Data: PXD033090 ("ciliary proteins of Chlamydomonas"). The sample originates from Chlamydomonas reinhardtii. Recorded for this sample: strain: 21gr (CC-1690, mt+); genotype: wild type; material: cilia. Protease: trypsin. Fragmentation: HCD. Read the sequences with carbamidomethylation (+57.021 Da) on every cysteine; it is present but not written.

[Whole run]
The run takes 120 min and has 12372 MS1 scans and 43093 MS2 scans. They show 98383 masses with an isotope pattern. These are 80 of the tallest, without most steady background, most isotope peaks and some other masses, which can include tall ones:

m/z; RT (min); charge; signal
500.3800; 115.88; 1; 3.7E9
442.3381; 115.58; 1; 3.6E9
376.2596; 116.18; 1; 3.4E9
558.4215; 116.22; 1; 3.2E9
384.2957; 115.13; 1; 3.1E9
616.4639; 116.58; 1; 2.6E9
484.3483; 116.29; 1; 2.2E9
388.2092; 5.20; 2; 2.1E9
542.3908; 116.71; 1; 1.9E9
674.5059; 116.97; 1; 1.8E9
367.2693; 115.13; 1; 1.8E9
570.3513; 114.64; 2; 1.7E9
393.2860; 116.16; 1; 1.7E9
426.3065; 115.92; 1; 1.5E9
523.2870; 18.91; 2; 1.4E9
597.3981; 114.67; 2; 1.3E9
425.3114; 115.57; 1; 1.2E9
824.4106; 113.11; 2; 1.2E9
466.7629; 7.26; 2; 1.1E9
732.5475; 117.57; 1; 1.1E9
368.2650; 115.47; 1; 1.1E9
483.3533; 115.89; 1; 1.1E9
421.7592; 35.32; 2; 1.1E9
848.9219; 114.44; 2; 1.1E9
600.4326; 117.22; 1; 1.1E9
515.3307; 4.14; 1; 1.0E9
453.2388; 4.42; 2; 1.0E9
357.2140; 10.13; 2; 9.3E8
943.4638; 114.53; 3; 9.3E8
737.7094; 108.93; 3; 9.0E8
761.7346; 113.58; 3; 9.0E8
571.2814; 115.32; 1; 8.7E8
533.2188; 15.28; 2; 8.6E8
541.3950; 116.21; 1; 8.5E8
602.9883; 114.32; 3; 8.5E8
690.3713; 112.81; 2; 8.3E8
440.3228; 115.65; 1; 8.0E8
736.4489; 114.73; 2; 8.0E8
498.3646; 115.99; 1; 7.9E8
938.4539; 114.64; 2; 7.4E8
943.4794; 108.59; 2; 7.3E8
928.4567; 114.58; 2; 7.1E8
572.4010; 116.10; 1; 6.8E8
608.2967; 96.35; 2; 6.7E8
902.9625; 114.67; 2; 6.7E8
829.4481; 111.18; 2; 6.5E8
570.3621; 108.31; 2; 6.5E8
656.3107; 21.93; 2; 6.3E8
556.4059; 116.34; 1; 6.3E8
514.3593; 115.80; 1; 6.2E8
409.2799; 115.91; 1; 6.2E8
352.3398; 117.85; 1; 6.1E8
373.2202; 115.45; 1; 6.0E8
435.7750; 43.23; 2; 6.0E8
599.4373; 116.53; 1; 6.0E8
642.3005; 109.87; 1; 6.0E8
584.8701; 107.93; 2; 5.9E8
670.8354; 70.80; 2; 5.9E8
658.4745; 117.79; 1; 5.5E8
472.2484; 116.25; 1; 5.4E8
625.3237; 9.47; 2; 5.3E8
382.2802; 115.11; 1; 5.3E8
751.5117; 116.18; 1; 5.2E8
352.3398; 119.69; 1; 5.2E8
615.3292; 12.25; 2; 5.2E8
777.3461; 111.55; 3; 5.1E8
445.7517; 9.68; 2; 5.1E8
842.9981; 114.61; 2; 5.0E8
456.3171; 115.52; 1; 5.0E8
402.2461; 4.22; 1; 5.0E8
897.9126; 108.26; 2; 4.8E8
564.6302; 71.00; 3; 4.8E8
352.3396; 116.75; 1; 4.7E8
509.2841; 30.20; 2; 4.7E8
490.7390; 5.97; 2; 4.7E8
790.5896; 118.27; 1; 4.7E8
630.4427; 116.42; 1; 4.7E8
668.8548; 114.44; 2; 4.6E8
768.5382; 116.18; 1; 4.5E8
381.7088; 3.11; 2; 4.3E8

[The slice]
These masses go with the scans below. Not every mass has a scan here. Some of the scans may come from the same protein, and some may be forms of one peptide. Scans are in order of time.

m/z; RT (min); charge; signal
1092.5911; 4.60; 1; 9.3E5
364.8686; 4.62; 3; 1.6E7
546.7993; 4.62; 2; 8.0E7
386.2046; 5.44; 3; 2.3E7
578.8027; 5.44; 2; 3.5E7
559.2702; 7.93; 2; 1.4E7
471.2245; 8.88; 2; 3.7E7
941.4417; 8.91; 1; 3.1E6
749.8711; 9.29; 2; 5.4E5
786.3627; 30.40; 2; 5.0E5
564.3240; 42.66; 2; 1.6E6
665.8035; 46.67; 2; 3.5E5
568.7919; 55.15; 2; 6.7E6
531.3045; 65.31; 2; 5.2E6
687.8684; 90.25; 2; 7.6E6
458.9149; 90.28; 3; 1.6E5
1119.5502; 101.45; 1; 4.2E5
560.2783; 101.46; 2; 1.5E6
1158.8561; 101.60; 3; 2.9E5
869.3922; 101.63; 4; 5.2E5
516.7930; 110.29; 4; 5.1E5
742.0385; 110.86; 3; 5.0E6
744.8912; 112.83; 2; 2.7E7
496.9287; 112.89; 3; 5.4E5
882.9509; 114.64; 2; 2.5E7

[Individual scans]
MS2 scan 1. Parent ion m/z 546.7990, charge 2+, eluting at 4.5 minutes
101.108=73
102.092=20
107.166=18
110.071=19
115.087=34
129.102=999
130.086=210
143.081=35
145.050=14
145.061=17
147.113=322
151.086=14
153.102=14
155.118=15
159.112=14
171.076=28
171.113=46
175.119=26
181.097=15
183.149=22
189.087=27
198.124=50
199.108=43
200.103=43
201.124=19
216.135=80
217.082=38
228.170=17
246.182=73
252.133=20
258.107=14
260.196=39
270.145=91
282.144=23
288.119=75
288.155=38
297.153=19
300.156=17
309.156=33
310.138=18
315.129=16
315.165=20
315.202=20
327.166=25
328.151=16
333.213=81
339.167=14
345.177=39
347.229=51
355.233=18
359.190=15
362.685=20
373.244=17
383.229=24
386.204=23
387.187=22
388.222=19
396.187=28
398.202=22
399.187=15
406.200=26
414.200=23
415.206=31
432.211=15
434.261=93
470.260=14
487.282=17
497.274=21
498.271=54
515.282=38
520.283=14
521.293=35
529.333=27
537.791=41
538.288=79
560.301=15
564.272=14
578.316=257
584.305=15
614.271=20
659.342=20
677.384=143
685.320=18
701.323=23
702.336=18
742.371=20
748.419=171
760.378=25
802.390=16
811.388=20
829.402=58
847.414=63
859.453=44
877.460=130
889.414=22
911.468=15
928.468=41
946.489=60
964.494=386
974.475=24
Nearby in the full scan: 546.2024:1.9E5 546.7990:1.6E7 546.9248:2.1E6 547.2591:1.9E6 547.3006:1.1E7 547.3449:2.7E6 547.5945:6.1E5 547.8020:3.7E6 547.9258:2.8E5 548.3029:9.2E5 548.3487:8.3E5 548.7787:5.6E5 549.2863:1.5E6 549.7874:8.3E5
Rank 1: KSEAVGSTSVK 99%
What each peak is: y1 = 147.113, y2 = 246.182, y3 = 333.213, y4 = 434.261, y5 = 521.293, y6 = 578.316, y7 = 677.384, y8 = 748.419, y9 = 877.460, y10 = 964.494, b2 = 216.135, b3 = 345.177, b5 = 515.282, b7 = 659.342, b8 = 760.378, b9 = 847.414, b10 = 946.489, y1-H2O = 129.102, y1-NH3 = 130.086, y2-H2O = 228.170, y3-H2O = 315.202, y6-H2O = 560.301, y9-H2O = 859.453, b2-H2O = 198.124, b2-NH3 = 199.108, b3-H2O = 327.166, b3-NH3 = 328.151, b4-H2O = 398.202, b4-NH3 = 399.187, b5-H2O = 497.274, b8-H2O = 742.371, b9-H2O = 829.402, b9-H2O 2+ = 415.206, b10-H2O = 928.468, a1 = 101.108, p-H2O 2+ = 537.791, p-NH3 2+ = 538.288, internal GS = 145.061, internal ST-H2O = 171.076, internal AV = 171.113, internal ST = 189.087, internal SE = 217.082, internal TSV-H2O = 270.145, internal EAV-H2O = 282.144, internal SEA = 288.119, internal TSV = 288.155, internal EAV = 300.156, internal AVGS = 315.165, internal SEAV = 387.187

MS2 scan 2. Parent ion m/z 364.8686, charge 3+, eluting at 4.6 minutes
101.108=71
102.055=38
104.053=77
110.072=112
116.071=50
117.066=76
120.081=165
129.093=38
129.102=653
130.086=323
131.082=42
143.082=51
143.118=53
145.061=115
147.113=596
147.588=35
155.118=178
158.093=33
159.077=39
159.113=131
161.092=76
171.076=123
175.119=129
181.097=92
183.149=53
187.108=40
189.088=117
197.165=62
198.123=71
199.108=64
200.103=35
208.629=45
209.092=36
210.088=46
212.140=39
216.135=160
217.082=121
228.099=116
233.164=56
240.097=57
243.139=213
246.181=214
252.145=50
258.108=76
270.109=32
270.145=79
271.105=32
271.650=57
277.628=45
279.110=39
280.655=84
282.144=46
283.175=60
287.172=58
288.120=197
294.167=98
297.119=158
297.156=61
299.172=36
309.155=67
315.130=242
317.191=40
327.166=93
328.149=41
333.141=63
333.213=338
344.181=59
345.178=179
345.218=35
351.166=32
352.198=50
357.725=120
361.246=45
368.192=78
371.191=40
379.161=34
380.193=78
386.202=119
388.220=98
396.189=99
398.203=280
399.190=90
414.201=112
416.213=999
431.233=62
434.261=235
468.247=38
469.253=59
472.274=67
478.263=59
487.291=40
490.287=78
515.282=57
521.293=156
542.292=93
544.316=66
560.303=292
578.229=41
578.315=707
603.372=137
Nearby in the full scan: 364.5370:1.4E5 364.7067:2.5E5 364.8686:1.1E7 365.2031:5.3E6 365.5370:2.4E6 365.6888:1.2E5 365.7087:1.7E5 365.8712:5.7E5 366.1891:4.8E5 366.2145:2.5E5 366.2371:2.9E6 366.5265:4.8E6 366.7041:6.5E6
Same neutral mass as scan 1, at another charge and at about the same time. Recurring here: scan 1's b3, b5, y1, y2, y3, y4, y5 and y6.
Rank 1: KSEAVGSTSVK 99%
What each peak is: y1 = 147.113, y2 = 246.181, y3 = 333.213, y4 = 434.261, y5 = 521.293, y6 = 578.315, b2 = 216.135, b3 = 345.178, b4 = 416.213, b5 = 515.282, y1-H2O = 129.102, y1-NH3 = 130.086, y4-H2O 2+ = 208.629, y5-H2O 2+ = 252.145, y6-H2O = 560.303, y6-H2O 2+ = 280.655, b2-H2O = 198.123, b2-NH3 = 199.108, b3-H2O = 327.166, b3-NH3 = 328.149, b4-H2O = 398.203, b4-NH3 = 399.190, a1 = 101.108, a4 = 388.220, a5 = 487.291, internal GS-CO = 117.066, internal GS = 145.061, internal SV-CO = 159.113, internal ST-CO = 161.092, internal ST-H2O = 171.076, internal SV = 187.108, internal ST = 189.088, internal SE = 217.082, internal SEA-H2O = 270.109, internal SEA = 288.120, internal GSTS = 333.141, imm. E = 102.055

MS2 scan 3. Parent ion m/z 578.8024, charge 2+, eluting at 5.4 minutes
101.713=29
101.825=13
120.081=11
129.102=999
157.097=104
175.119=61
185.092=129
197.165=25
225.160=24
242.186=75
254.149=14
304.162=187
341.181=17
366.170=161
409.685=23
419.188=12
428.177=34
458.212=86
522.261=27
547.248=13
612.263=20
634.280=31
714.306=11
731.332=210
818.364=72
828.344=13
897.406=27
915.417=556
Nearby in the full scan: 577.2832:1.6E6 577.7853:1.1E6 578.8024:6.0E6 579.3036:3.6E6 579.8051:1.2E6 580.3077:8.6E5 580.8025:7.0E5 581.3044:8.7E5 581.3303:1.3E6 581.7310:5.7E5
Rank 1: LKPSPSQDER 99%
What each peak is: y1 = 175.119, y2 = 304.162, y3 = 419.188, y4 = 547.248, y5 = 634.280, y6 = 731.332, y6 2+ = 366.170, y7 = 818.364, y7 2+ = 409.685, y8 = 915.417, y8 2+ = 458.212, y9 2+ = 522.261, b2 = 242.186, y6-NH3 = 714.306, y8-H2O = 897.406, b2-NH3 = 225.160, internal PS-CO = 157.097, internal PS = 185.092, internal PSQD = 428.177, internal PSPSQD = 612.263

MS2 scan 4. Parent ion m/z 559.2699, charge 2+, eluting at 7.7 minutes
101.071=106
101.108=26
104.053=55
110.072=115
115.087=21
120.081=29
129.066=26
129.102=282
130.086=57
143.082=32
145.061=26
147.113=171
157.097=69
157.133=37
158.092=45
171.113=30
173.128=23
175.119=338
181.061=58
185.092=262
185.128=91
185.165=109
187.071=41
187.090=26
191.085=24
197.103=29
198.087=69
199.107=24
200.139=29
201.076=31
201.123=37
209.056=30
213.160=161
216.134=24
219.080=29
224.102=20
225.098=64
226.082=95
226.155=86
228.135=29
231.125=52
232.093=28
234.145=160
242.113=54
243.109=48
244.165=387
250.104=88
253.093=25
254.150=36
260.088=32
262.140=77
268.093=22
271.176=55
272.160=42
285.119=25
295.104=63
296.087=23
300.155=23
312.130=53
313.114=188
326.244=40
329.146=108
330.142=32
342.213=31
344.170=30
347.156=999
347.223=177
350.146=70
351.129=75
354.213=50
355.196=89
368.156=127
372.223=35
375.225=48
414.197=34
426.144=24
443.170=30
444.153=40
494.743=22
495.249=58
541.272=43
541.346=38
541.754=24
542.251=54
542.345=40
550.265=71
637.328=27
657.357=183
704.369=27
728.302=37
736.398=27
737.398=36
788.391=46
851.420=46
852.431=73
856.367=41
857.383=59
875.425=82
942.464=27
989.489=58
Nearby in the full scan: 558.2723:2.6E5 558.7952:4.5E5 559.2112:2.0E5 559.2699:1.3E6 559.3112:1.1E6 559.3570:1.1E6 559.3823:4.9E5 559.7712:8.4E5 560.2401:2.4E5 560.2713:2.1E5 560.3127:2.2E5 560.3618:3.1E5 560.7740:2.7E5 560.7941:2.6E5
Rank 1: QNSMVGEQPK 99%
What each peak is: y1 = 147.113, y2 = 244.165, y3 = 372.223, y6 = 657.357, y7 = 788.391, y8 = 875.425, y9 = 989.489, y9 2+ = 495.249, b2 = 243.109, b3 = 330.142, y1-H2O = 129.102, y1-NH3 = 130.086, y2-H2O = 226.155, y3-H2O = 354.213, y3-NH3 = 355.196, y5-NH3 = 541.272, b2-H2O = 225.098, b2-NH3 = 226.082, b3-H2O = 312.130, b3-NH3 = 313.114, b4-H2O = 443.170, b4-NH3 = 444.153, b7-H2O = 728.302, b8-H2O = 856.367, a1 = 101.071, p-H2O 2+ = 550.265, internal VGEQ = 414.197, imm. K = 101.108, imm. M = 104.053

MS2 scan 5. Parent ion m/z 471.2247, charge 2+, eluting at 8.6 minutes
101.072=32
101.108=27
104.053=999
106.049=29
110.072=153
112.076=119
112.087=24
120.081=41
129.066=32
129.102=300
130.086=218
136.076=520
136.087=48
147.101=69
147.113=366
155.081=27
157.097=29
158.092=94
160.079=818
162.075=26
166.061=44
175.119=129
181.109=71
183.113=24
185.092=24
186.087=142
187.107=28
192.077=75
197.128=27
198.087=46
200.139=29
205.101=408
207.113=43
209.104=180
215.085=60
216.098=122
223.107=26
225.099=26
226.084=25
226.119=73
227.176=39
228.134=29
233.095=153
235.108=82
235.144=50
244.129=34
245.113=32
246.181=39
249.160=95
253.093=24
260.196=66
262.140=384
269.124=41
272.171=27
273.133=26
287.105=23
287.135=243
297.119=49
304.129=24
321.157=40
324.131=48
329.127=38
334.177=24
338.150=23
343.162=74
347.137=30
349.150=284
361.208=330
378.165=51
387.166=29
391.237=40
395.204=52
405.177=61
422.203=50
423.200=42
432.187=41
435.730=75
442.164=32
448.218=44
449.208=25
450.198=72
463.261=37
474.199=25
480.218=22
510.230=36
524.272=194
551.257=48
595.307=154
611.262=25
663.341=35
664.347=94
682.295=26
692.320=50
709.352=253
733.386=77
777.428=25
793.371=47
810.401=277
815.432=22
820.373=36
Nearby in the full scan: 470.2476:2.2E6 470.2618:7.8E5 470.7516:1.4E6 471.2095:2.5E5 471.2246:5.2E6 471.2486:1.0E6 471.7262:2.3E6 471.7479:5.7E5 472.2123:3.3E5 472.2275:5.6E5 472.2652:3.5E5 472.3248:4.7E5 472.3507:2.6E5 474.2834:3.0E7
Rank 1: MTNAYVDK 99%
What each peak is: y1 = 147.113, y2 = 262.140, y3 = 361.208, y4 = 524.272, y5 = 595.307, y6 = 709.352, y7 = 810.401, b2 = 233.095, b3 = 347.137, y1-H2O = 129.102, y1-NH3 = 130.086, y2-H2O = 244.129, y2-NH3 = 245.113, y6-NH3 = 692.320, y7-NH3 = 793.371, b2-H2O = 215.085, b3-H2O = 329.127, a2 = 205.101, internal NA-CO = 158.092, internal NA = 186.087, internal TN-H2O = 198.087, internal AY-CO = 207.113, internal TN = 216.098, internal AY = 235.108, internal TNA-H2O = 269.124, internal TNA = 287.135, internal AYV = 334.177, internal NAY = 349.150, internal YVD = 378.165, internal NAYV = 448.218, internal TNAY = 450.198, imm. K = 101.108, imm. M = 104.053, imm. Y = 136.076

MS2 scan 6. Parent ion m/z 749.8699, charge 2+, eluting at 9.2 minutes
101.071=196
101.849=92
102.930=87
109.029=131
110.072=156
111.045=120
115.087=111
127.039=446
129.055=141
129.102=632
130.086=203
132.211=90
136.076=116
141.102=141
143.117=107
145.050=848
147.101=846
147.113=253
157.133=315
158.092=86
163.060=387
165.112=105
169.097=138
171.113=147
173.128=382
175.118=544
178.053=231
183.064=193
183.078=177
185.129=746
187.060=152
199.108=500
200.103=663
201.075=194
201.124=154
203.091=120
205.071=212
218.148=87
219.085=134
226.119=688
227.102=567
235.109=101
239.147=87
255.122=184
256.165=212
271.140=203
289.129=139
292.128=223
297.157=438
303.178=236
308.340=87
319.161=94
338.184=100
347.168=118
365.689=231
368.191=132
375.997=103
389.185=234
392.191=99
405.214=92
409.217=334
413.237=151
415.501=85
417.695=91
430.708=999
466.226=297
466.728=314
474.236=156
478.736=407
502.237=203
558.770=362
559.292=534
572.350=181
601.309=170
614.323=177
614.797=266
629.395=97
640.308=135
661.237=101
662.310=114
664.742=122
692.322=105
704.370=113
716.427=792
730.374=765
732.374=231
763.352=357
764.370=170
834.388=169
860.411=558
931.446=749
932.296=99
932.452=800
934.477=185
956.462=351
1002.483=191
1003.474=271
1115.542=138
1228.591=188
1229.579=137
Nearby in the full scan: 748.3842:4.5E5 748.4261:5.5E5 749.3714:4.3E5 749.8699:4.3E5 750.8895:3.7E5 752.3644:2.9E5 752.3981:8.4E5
Rank 1: AQAPQAPAAGGGTTGDK selected as M+1 85%
What each peak is: y1 = 147.113, y3 = 319.161, y8 = 692.322, y9 = 763.352, y10 = 834.388, y10 2+ = 417.695, y11 = 931.446, y11 2+ = 466.226, y12 = 1002.483, b2 = 200.103, b3 = 271.140, b4 = 368.191, y1-H2O = 129.102, y1-NH3 = 130.086, b2-NH3 = 183.078, imm. Q = 101.071, y11 2+ M+1 = 466.728, y11 M+1 = 932.452

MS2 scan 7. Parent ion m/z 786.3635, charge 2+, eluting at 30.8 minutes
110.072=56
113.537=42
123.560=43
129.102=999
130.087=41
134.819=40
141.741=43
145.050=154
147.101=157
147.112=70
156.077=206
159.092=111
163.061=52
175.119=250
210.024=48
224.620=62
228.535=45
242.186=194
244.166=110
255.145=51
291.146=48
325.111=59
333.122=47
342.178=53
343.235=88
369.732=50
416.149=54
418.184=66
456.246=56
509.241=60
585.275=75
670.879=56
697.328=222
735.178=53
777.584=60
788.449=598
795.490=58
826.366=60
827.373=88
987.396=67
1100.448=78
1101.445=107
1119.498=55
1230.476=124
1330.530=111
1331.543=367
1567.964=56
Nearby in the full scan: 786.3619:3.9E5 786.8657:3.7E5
Rank 1: LKTENCEPYFDR 99%
What each peak is: y1 = 175.119, y5 = 697.328, y6 = 826.366, y8 = 1100.448, y10 = 1330.530, b2 = 242.186, b3 = 343.235

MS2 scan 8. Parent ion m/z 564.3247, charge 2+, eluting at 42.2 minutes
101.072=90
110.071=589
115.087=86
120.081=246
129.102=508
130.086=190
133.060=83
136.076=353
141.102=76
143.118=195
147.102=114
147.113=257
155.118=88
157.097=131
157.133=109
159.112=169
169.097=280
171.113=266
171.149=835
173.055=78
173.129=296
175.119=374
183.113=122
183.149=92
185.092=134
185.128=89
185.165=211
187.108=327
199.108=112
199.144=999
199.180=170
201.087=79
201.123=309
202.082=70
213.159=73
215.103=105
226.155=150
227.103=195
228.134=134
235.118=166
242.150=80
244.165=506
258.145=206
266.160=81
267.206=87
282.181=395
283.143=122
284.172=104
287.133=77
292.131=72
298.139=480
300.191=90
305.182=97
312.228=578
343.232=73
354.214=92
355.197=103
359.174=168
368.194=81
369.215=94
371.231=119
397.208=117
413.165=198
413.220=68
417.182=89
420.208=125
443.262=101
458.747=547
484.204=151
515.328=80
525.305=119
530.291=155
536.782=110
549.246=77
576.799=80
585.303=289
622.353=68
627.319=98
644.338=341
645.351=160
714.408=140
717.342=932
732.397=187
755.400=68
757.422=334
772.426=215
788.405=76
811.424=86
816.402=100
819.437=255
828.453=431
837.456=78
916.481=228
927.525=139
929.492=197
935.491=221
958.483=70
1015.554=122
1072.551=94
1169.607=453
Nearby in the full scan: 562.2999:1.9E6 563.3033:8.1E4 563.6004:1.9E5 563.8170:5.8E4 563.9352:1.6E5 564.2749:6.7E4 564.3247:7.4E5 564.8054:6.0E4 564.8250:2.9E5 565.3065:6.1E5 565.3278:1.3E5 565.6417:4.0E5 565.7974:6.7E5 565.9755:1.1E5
Rank 1: LSVALNSAQPK 90%
What each peak is: y1 = 147.113, y2 = 244.165, y4 = 443.262, y5 = 530.291, y6 = 644.338, y7 = 757.422, y8 = 828.453, y9 = 927.525, b2 = 201.123, b3 = 300.191, b4 = 371.231, y1-H2O = 129.102, y1-NH3 = 130.086, y2-H2O = 226.155, y3-H2O = 354.214, y3-NH3 = 355.197, y6-NH3 = 627.319, y8-NH3 = 811.424, b2-H2O = 183.113, b3-H2O = 282.181, a2 = 173.129, a4 = 343.232, internal SVA = 258.145, internal SAQ = 287.133, imm. Q = 101.072
Further peaks fit a co-eluting peptide: VVLVPAEDASK (2+, m/z 564.32): b2 = 199.144, y3 = 305.182, b3 = 312.228, y4 = 420.208, y7 = 717.342, y9 = 929.492

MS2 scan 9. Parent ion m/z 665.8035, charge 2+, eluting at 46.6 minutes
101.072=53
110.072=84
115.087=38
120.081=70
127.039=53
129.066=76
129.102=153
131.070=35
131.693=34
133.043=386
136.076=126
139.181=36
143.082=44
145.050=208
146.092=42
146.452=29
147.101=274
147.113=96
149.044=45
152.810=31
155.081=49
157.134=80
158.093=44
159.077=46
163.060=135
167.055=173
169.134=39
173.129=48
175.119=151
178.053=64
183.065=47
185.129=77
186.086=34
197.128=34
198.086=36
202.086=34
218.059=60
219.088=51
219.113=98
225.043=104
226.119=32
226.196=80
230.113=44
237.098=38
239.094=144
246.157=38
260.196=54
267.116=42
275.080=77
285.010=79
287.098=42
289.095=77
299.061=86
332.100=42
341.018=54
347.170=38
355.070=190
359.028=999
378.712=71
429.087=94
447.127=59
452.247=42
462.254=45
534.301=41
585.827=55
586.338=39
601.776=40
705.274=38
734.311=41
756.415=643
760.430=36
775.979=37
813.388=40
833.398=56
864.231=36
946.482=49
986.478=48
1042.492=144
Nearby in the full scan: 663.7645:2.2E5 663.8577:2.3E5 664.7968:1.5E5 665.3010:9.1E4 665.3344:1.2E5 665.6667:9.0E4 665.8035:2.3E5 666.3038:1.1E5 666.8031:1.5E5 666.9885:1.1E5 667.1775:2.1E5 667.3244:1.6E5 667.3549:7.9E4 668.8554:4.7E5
Rank 1: GACGGGDPGGLWAR 60%
What each peak is: y1 = 175.119, y2 = 246.157, y7 = 756.415, y7 2+ = 378.712, y12 2+ = 601.776, b2 = 129.066, b3 = 289.095, y1-NH3 = 158.093, a2 = 101.072, imm. C(cam) = 133.043

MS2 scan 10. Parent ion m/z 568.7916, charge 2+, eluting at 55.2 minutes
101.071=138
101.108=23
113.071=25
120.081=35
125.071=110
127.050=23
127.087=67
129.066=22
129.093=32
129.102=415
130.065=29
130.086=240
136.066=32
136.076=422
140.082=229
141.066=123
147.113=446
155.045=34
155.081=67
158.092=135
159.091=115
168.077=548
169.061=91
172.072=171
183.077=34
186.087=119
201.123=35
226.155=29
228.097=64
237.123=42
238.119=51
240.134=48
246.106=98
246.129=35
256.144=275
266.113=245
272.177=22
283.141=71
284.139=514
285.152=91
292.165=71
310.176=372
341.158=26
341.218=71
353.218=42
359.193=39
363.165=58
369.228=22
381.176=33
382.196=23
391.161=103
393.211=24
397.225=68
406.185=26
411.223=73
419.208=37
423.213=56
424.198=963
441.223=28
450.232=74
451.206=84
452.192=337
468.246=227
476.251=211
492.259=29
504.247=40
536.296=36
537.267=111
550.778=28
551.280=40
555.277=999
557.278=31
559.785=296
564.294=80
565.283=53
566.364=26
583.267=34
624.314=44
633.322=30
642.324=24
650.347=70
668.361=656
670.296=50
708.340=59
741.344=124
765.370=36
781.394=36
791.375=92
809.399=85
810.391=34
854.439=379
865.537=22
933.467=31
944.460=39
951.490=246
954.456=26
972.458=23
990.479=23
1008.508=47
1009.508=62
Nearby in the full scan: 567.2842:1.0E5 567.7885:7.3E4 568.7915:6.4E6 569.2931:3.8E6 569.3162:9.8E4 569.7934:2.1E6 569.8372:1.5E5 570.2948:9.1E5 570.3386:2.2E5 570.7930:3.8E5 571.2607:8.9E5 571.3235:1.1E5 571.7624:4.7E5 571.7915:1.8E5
Rank 1: QGPWLSGTYK 99%
What each peak is: y1 = 147.113, y2 = 310.176, y3 = 411.223, y4 = 468.246, y5 = 555.277, y6 = 668.361, y7 = 854.439, y8 = 951.490, y8 2+ = 476.251, y9 = 1008.508, b2 = 186.087, b3 = 283.141, y1-H2O = 129.102, y1-NH3 = 130.086, y2-H2O = 292.165, y3-H2O = 393.211, y4-H2O = 450.232, y5-H2O = 537.267, y6-H2O = 650.347, y7-NH3 2+ = 419.208, b2-H2O = 168.077, b2-NH3 = 169.061, b3-NH3 = 266.113, b4-H2O = 451.206, b4-NH3 = 452.192, b5-H2O = 564.294, b7-H2O = 708.340, b8-H2O = 809.399, b9-H2O = 972.458, a1 = 101.071, a2 = 158.092, p-H2O 2+ = 559.785, internal GP-CO = 127.087, internal GP = 155.081, internal LS = 201.123, internal SGT-H2O = 228.097, internal SGT = 246.106, internal PW-CO = 256.144, internal PW = 284.139, internal GPW = 341.158, internal LSGT = 359.193, internal PWL = 397.225, internal PWLSGT = 642.324, imm. K = 101.108, imm. Y = 136.076, imm. W = 159.091

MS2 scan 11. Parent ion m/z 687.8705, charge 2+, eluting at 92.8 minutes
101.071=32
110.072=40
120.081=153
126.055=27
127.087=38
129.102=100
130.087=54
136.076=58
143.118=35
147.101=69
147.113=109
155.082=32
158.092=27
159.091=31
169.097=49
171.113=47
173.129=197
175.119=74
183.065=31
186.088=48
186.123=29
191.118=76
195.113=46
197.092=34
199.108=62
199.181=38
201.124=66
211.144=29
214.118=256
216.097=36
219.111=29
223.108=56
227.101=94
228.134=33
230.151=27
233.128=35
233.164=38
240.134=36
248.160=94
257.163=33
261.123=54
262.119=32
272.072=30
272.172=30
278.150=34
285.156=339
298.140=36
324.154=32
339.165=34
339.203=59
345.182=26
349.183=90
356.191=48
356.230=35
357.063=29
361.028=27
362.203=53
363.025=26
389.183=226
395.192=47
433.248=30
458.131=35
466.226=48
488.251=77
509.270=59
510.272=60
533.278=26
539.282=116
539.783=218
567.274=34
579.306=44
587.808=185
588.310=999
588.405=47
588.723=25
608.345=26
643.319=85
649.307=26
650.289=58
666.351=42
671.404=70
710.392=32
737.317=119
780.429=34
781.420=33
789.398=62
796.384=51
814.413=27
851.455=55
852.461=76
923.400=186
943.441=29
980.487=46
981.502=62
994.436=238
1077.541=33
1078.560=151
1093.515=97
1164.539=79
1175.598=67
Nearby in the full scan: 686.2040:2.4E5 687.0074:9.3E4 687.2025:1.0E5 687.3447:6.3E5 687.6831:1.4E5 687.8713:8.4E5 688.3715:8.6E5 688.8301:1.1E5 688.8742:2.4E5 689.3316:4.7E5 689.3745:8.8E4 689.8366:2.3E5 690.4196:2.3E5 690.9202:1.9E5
Rank 1: SIPPEAATVFNTK 99%
What each peak is: y1 = 147.113, y2 = 248.160, y3 = 362.203, y4 = 509.270, y5 = 608.345, y7 = 780.429, y8 = 851.455, y9 = 980.487, y10 = 1077.541, y10 2+ = 539.282, y11 2+ = 587.808, b2 = 201.124, b7 = 666.351, y1-H2O = 129.102, y1-NH3 = 130.087, y2-H2O = 230.151, y3-NH3 = 345.182, y11-NH3 2+ = 579.306, a2 = 173.129, imm. F = 120.081

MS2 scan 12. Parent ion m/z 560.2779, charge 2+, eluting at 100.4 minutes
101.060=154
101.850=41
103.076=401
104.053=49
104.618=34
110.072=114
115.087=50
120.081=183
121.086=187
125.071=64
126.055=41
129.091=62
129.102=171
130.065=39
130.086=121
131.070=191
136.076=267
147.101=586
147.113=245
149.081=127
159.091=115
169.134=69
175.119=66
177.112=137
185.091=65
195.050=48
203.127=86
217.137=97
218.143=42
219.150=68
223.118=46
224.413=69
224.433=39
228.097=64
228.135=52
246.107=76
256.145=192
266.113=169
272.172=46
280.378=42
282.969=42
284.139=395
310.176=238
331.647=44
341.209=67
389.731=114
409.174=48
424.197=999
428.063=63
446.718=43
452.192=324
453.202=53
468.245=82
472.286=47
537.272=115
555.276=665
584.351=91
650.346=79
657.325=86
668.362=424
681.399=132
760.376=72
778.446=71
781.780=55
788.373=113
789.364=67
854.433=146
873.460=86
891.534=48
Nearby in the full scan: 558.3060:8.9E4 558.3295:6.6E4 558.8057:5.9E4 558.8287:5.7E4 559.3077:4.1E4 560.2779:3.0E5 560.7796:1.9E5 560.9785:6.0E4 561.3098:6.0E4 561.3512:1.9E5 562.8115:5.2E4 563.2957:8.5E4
Relative to scan 10, the neutral mass is about 17.03 Da lighter. Shared peaks include scan 10's y1, y2, y4, y5, y6 and y7. Moved by the same mass: that scan's b3 to 266.113.
Rank 1: [-17.0265]-QGPWLSGTYK 99%
What each peak is: y1 = 147.113, y2 = 310.176, y4 = 468.245, y5 = 555.276, y6 = 668.362, y7 = 854.433, b3 = 266.113, b4 = 452.192, y1-H2O = 129.102, y1-NH3 = 130.086, y6-H2O = 650.346, a4 = 424.197, internal SGT-H2O = 228.097, internal SGT = 246.107, internal SGTY = 409.174, imm. Y = 136.076, imm. W = 159.091

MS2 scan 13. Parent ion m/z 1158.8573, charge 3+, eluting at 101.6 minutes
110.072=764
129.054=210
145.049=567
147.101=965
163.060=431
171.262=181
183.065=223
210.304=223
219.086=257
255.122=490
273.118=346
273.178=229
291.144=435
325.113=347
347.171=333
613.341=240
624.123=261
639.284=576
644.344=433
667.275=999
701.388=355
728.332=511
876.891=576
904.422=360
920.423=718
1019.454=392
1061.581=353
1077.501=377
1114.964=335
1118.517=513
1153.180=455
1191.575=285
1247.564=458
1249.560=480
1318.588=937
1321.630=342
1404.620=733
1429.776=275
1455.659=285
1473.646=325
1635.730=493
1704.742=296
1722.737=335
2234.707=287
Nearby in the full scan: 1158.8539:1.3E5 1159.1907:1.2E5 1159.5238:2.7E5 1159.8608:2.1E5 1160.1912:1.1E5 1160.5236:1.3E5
Rank 1: SNAAGEHPDVVTDINDSPEAHAEVDEMAQAQAR 90%
What each peak is: y6 = 644.344, y8 = 904.422, y9 = 1019.454, y10 = 1118.517, y11 = 1247.564, y12 = 1318.588, y13 = 1455.659, y13 2+ = 728.332, y16 2+ = 876.891, y17 2+ = 920.423, y26 2+ = 1404.620, b3 = 273.118, b7 = 667.275, b11 = 1077.501, b16 = 1635.730, b17 = 1722.737, b17-H2O = 1704.742, a7 = 639.284, p-NH3 3+ = 1153.180, imm. H = 110.072

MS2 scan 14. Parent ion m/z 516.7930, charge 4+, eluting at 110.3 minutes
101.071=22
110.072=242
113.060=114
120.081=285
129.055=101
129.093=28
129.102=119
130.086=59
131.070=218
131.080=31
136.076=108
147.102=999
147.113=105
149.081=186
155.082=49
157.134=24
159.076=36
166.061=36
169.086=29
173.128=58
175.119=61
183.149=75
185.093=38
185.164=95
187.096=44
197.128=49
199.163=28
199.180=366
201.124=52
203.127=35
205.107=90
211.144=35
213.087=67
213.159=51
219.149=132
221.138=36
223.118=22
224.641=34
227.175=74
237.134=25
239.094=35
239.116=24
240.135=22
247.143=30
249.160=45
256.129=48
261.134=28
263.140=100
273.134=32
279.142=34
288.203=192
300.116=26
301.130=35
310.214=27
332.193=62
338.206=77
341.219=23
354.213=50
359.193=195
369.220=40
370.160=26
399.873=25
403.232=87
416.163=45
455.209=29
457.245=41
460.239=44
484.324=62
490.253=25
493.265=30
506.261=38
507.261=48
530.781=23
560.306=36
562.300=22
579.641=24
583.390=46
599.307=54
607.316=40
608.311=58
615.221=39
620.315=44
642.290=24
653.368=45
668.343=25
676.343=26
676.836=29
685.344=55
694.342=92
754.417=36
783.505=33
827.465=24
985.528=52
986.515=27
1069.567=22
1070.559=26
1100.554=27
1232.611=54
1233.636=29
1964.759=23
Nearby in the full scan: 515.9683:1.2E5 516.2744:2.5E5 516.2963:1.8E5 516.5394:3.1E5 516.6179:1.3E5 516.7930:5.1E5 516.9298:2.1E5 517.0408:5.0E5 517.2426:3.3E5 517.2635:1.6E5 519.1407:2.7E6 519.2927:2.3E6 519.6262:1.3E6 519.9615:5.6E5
Rank 1: LITGPLVHYSDLTHLAGQK selected as M+1 90%
What each peak is: y1 = 147.113, y3 = 332.193, y4 = 403.232, y6 = 653.368, y7 = 754.417, y10 = 1069.567, y11 = 1232.611, y12 2+ = 685.344, y13 3+ = 490.253, y15 3+ = 560.306, b2 = 227.175, y1-H2O = 129.102, y1-NH3 = 130.086, y11-NH3 2+ = 608.311, y12-H2O 2+ = 676.343, y12-NH3 2+ = 676.836, b3-H2O = 310.214, a2 = 199.180, internal TGP = 256.129, imm. Q = 101.071, imm. H = 110.072, imm. Y = 136.076

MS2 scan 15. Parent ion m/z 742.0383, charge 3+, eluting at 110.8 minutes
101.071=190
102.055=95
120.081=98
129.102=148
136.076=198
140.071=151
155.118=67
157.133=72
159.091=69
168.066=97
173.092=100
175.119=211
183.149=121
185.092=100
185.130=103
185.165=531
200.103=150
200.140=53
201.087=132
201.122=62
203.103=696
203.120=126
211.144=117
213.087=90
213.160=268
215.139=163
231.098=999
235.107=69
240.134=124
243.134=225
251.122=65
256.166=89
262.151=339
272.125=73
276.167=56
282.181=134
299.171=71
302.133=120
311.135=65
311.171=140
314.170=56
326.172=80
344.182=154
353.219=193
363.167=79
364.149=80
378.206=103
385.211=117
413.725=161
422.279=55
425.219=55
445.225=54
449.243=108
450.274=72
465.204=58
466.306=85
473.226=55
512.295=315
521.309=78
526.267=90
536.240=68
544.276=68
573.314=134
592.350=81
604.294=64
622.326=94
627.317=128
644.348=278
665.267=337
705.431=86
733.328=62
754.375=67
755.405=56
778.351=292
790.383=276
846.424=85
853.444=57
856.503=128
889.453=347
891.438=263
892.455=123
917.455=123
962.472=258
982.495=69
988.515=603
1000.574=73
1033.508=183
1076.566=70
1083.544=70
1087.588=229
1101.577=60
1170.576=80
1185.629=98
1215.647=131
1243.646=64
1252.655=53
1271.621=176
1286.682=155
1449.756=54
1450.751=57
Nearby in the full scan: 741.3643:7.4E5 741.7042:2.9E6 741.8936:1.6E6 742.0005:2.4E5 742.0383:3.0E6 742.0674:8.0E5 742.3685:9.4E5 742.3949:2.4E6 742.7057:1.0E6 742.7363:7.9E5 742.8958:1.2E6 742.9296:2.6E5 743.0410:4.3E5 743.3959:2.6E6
Rank 1: TELETAEYAQVVVYDHVTR selected as M+1 99%
What each peak is: y1 = 175.119, y2 = 276.167, y4 = 512.295, y5 = 627.317, y6 = 790.383, y7 = 889.453, y7 2+ = 445.225, y8 = 988.515, y9 = 1087.588, y10 = 1215.647, y11 = 1286.682, y12 = 1449.756, b2 = 231.098, b3 = 344.182, b4 = 473.226, b2-H2O = 213.087, b3-H2O = 326.172, a2 = 203.103, internal AQV = 299.171, internal ETA = 302.133, internal YAQ = 363.167, internal AEY = 364.149, imm. Q = 101.071, imm. E = 102.055, imm. Y = 136.076, y12 M+1 = 1450.751

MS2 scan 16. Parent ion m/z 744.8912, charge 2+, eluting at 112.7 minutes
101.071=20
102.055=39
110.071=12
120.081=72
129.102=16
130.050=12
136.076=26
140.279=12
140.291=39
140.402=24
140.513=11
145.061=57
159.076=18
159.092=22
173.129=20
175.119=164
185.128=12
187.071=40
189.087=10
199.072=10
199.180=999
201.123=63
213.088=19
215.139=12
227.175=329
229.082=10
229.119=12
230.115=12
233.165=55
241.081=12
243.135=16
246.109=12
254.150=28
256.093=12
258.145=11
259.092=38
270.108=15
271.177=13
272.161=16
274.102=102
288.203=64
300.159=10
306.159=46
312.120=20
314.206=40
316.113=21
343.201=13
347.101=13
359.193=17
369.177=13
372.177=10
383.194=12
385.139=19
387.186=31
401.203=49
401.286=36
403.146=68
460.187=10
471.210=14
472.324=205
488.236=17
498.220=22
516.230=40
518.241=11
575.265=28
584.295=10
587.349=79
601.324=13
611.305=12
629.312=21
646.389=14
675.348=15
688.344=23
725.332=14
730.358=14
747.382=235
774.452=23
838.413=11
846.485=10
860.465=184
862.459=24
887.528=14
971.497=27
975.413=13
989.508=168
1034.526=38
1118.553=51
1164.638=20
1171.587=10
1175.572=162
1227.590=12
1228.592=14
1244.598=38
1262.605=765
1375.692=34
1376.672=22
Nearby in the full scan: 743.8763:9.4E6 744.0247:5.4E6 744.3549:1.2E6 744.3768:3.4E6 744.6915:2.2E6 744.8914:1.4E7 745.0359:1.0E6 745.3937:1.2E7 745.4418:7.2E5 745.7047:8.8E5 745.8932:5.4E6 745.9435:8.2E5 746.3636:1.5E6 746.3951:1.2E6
Rank 1: IISGEELCDALLR 99%
What each peak is: y1 = 175.119, y2 = 288.203, y3 = 401.286, y4 = 472.324, y5 = 587.349, y6 = 747.382, y7 = 860.465, y8 = 989.508, y9 = 1118.553, y10 = 1175.572, y11 = 1262.605, y12 = 1375.692, y12 2+ = 688.344, b2 = 227.175, b3 = 314.206, b6 = 629.312, y2-NH3 = 271.177, y6-NH3 = 730.358, y8-H2O = 971.497, y11-H2O = 1244.598, b6-H2O = 611.305, a2 = 199.180, internal SG = 145.061, internal GE-CO = 159.076, internal IS-CO = 173.129, internal AL = 185.128, internal GE = 187.071, internal IS = 201.123, internal EL-CO = 215.139, internal EE-H2O = 241.081, internal EL = 243.135, internal SGE-H2O = 256.093, internal ISG = 258.145, internal EE = 259.092, internal SGE = 274.102, internal GEE = 316.113, internal CDA = 347.101, internal EEL = 372.177, internal ISGE = 387.186, internal SGEE = 403.146, internal LCDA = 460.187, imm. E = 102.055

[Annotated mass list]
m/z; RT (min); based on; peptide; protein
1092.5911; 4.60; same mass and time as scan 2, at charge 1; KSEAVGSTSVK; Uncharacterized protein (A0A2K3DB52)
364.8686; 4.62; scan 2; KSEAVGSTSVK; Uncharacterized protein (A0A2K3DB52)
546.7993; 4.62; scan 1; KSEAVGSTSVK; Uncharacterized protein (A0A2K3DB52)
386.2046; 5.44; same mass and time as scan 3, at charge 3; LKPSPSQDER; Uncharacterized protein (A0A2K3DB52)
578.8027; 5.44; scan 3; LKPSPSQDER; Uncharacterized protein (A0A2K3DB52)
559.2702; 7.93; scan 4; QNSMVGEQPK; Uncharacterized protein (A0A2K3DB52)
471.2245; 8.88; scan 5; MTNAYVDK; Uncharacterized protein (A0A2K3DB52)
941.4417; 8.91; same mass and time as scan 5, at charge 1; MTNAYVDK; Uncharacterized protein (A0A2K3DB52)
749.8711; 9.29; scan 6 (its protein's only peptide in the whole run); AQAPQAPAAGGGTTGDK selected as M+1; Uncharacterized protein (A0A2K3DJ48) (rests on one peptide)
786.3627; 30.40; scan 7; LKTENCEPYFDR; Cilia- and flagella-associated protein 299 (A0A2K3D8T3)
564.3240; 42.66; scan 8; LSVALNSAQPK; -
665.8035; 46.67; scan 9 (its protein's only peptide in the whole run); GACGGGDPGGLWAR (uncertain); Uncharacterized protein (A0A2K3DJ48), if the peptide is right (rests on one peptide)
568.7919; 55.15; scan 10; QGPWLSGTYK; Uncharacterized protein (A0A2K3DB52)
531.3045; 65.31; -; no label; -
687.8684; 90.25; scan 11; SIPPEAATVFNTK; Uncharacterized protein (A0A2K3DB52)
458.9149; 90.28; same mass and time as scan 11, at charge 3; SIPPEAATVFNTK; Uncharacterized protein (A0A2K3DB52)
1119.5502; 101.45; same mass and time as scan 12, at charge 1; [-17.0265]-QGPWLSGTYK; Uncharacterized protein (A0A2K3DB52)
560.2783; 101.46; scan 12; [-17.0265]-QGPWLSGTYK; Uncharacterized protein (A0A2K3DB52)
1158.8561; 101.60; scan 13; SNAAGEHPDVVTDINDSPEAHAEVDEMAQAQAR; Uncharacterized protein (A0A2K3DB52)
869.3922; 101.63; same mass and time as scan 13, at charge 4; SNAAGEHPDVVTDINDSPEAHAEVDEMAQAQAR; Uncharacterized protein (A0A2K3DB52)
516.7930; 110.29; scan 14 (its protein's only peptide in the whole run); LITGPLVHYSDLTHLAGQK selected as M+1; Nicastrin (A0A2K3DQH1) (rests on one peptide)
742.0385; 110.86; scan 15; TELETAEYAQVVVYDHVTR selected as M+1; Cilia- and flagella-associated protein 299 (A0A2K3D8T3)
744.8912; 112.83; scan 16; IISGEELCDALLR; Uncharacterized protein (A0A2K3DB52)
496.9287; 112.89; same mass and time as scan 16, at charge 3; IISGEELCDALLR; Uncharacterized protein (A0A2K3DB52)
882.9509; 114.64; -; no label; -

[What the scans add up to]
- Scans 1, 2, 3, 4, 5, 10, 11, 12, 13 and 16: 8 peptides of Uncharacterized protein (CHLRE_10g450450v5, A0A2K3DB52). These scans cover residues 212-222, 275-307, 314-333, 377-386, 393-413 and 422-434 of its 524 residues.
- Scans 7 and 15: 2 peptides of Cilia- and flagella-associated protein 299 (CHLRE_11g482200v5, A0A2K3D8T3). These scans cover residues 140-151 and 216-234 of its 237 residues.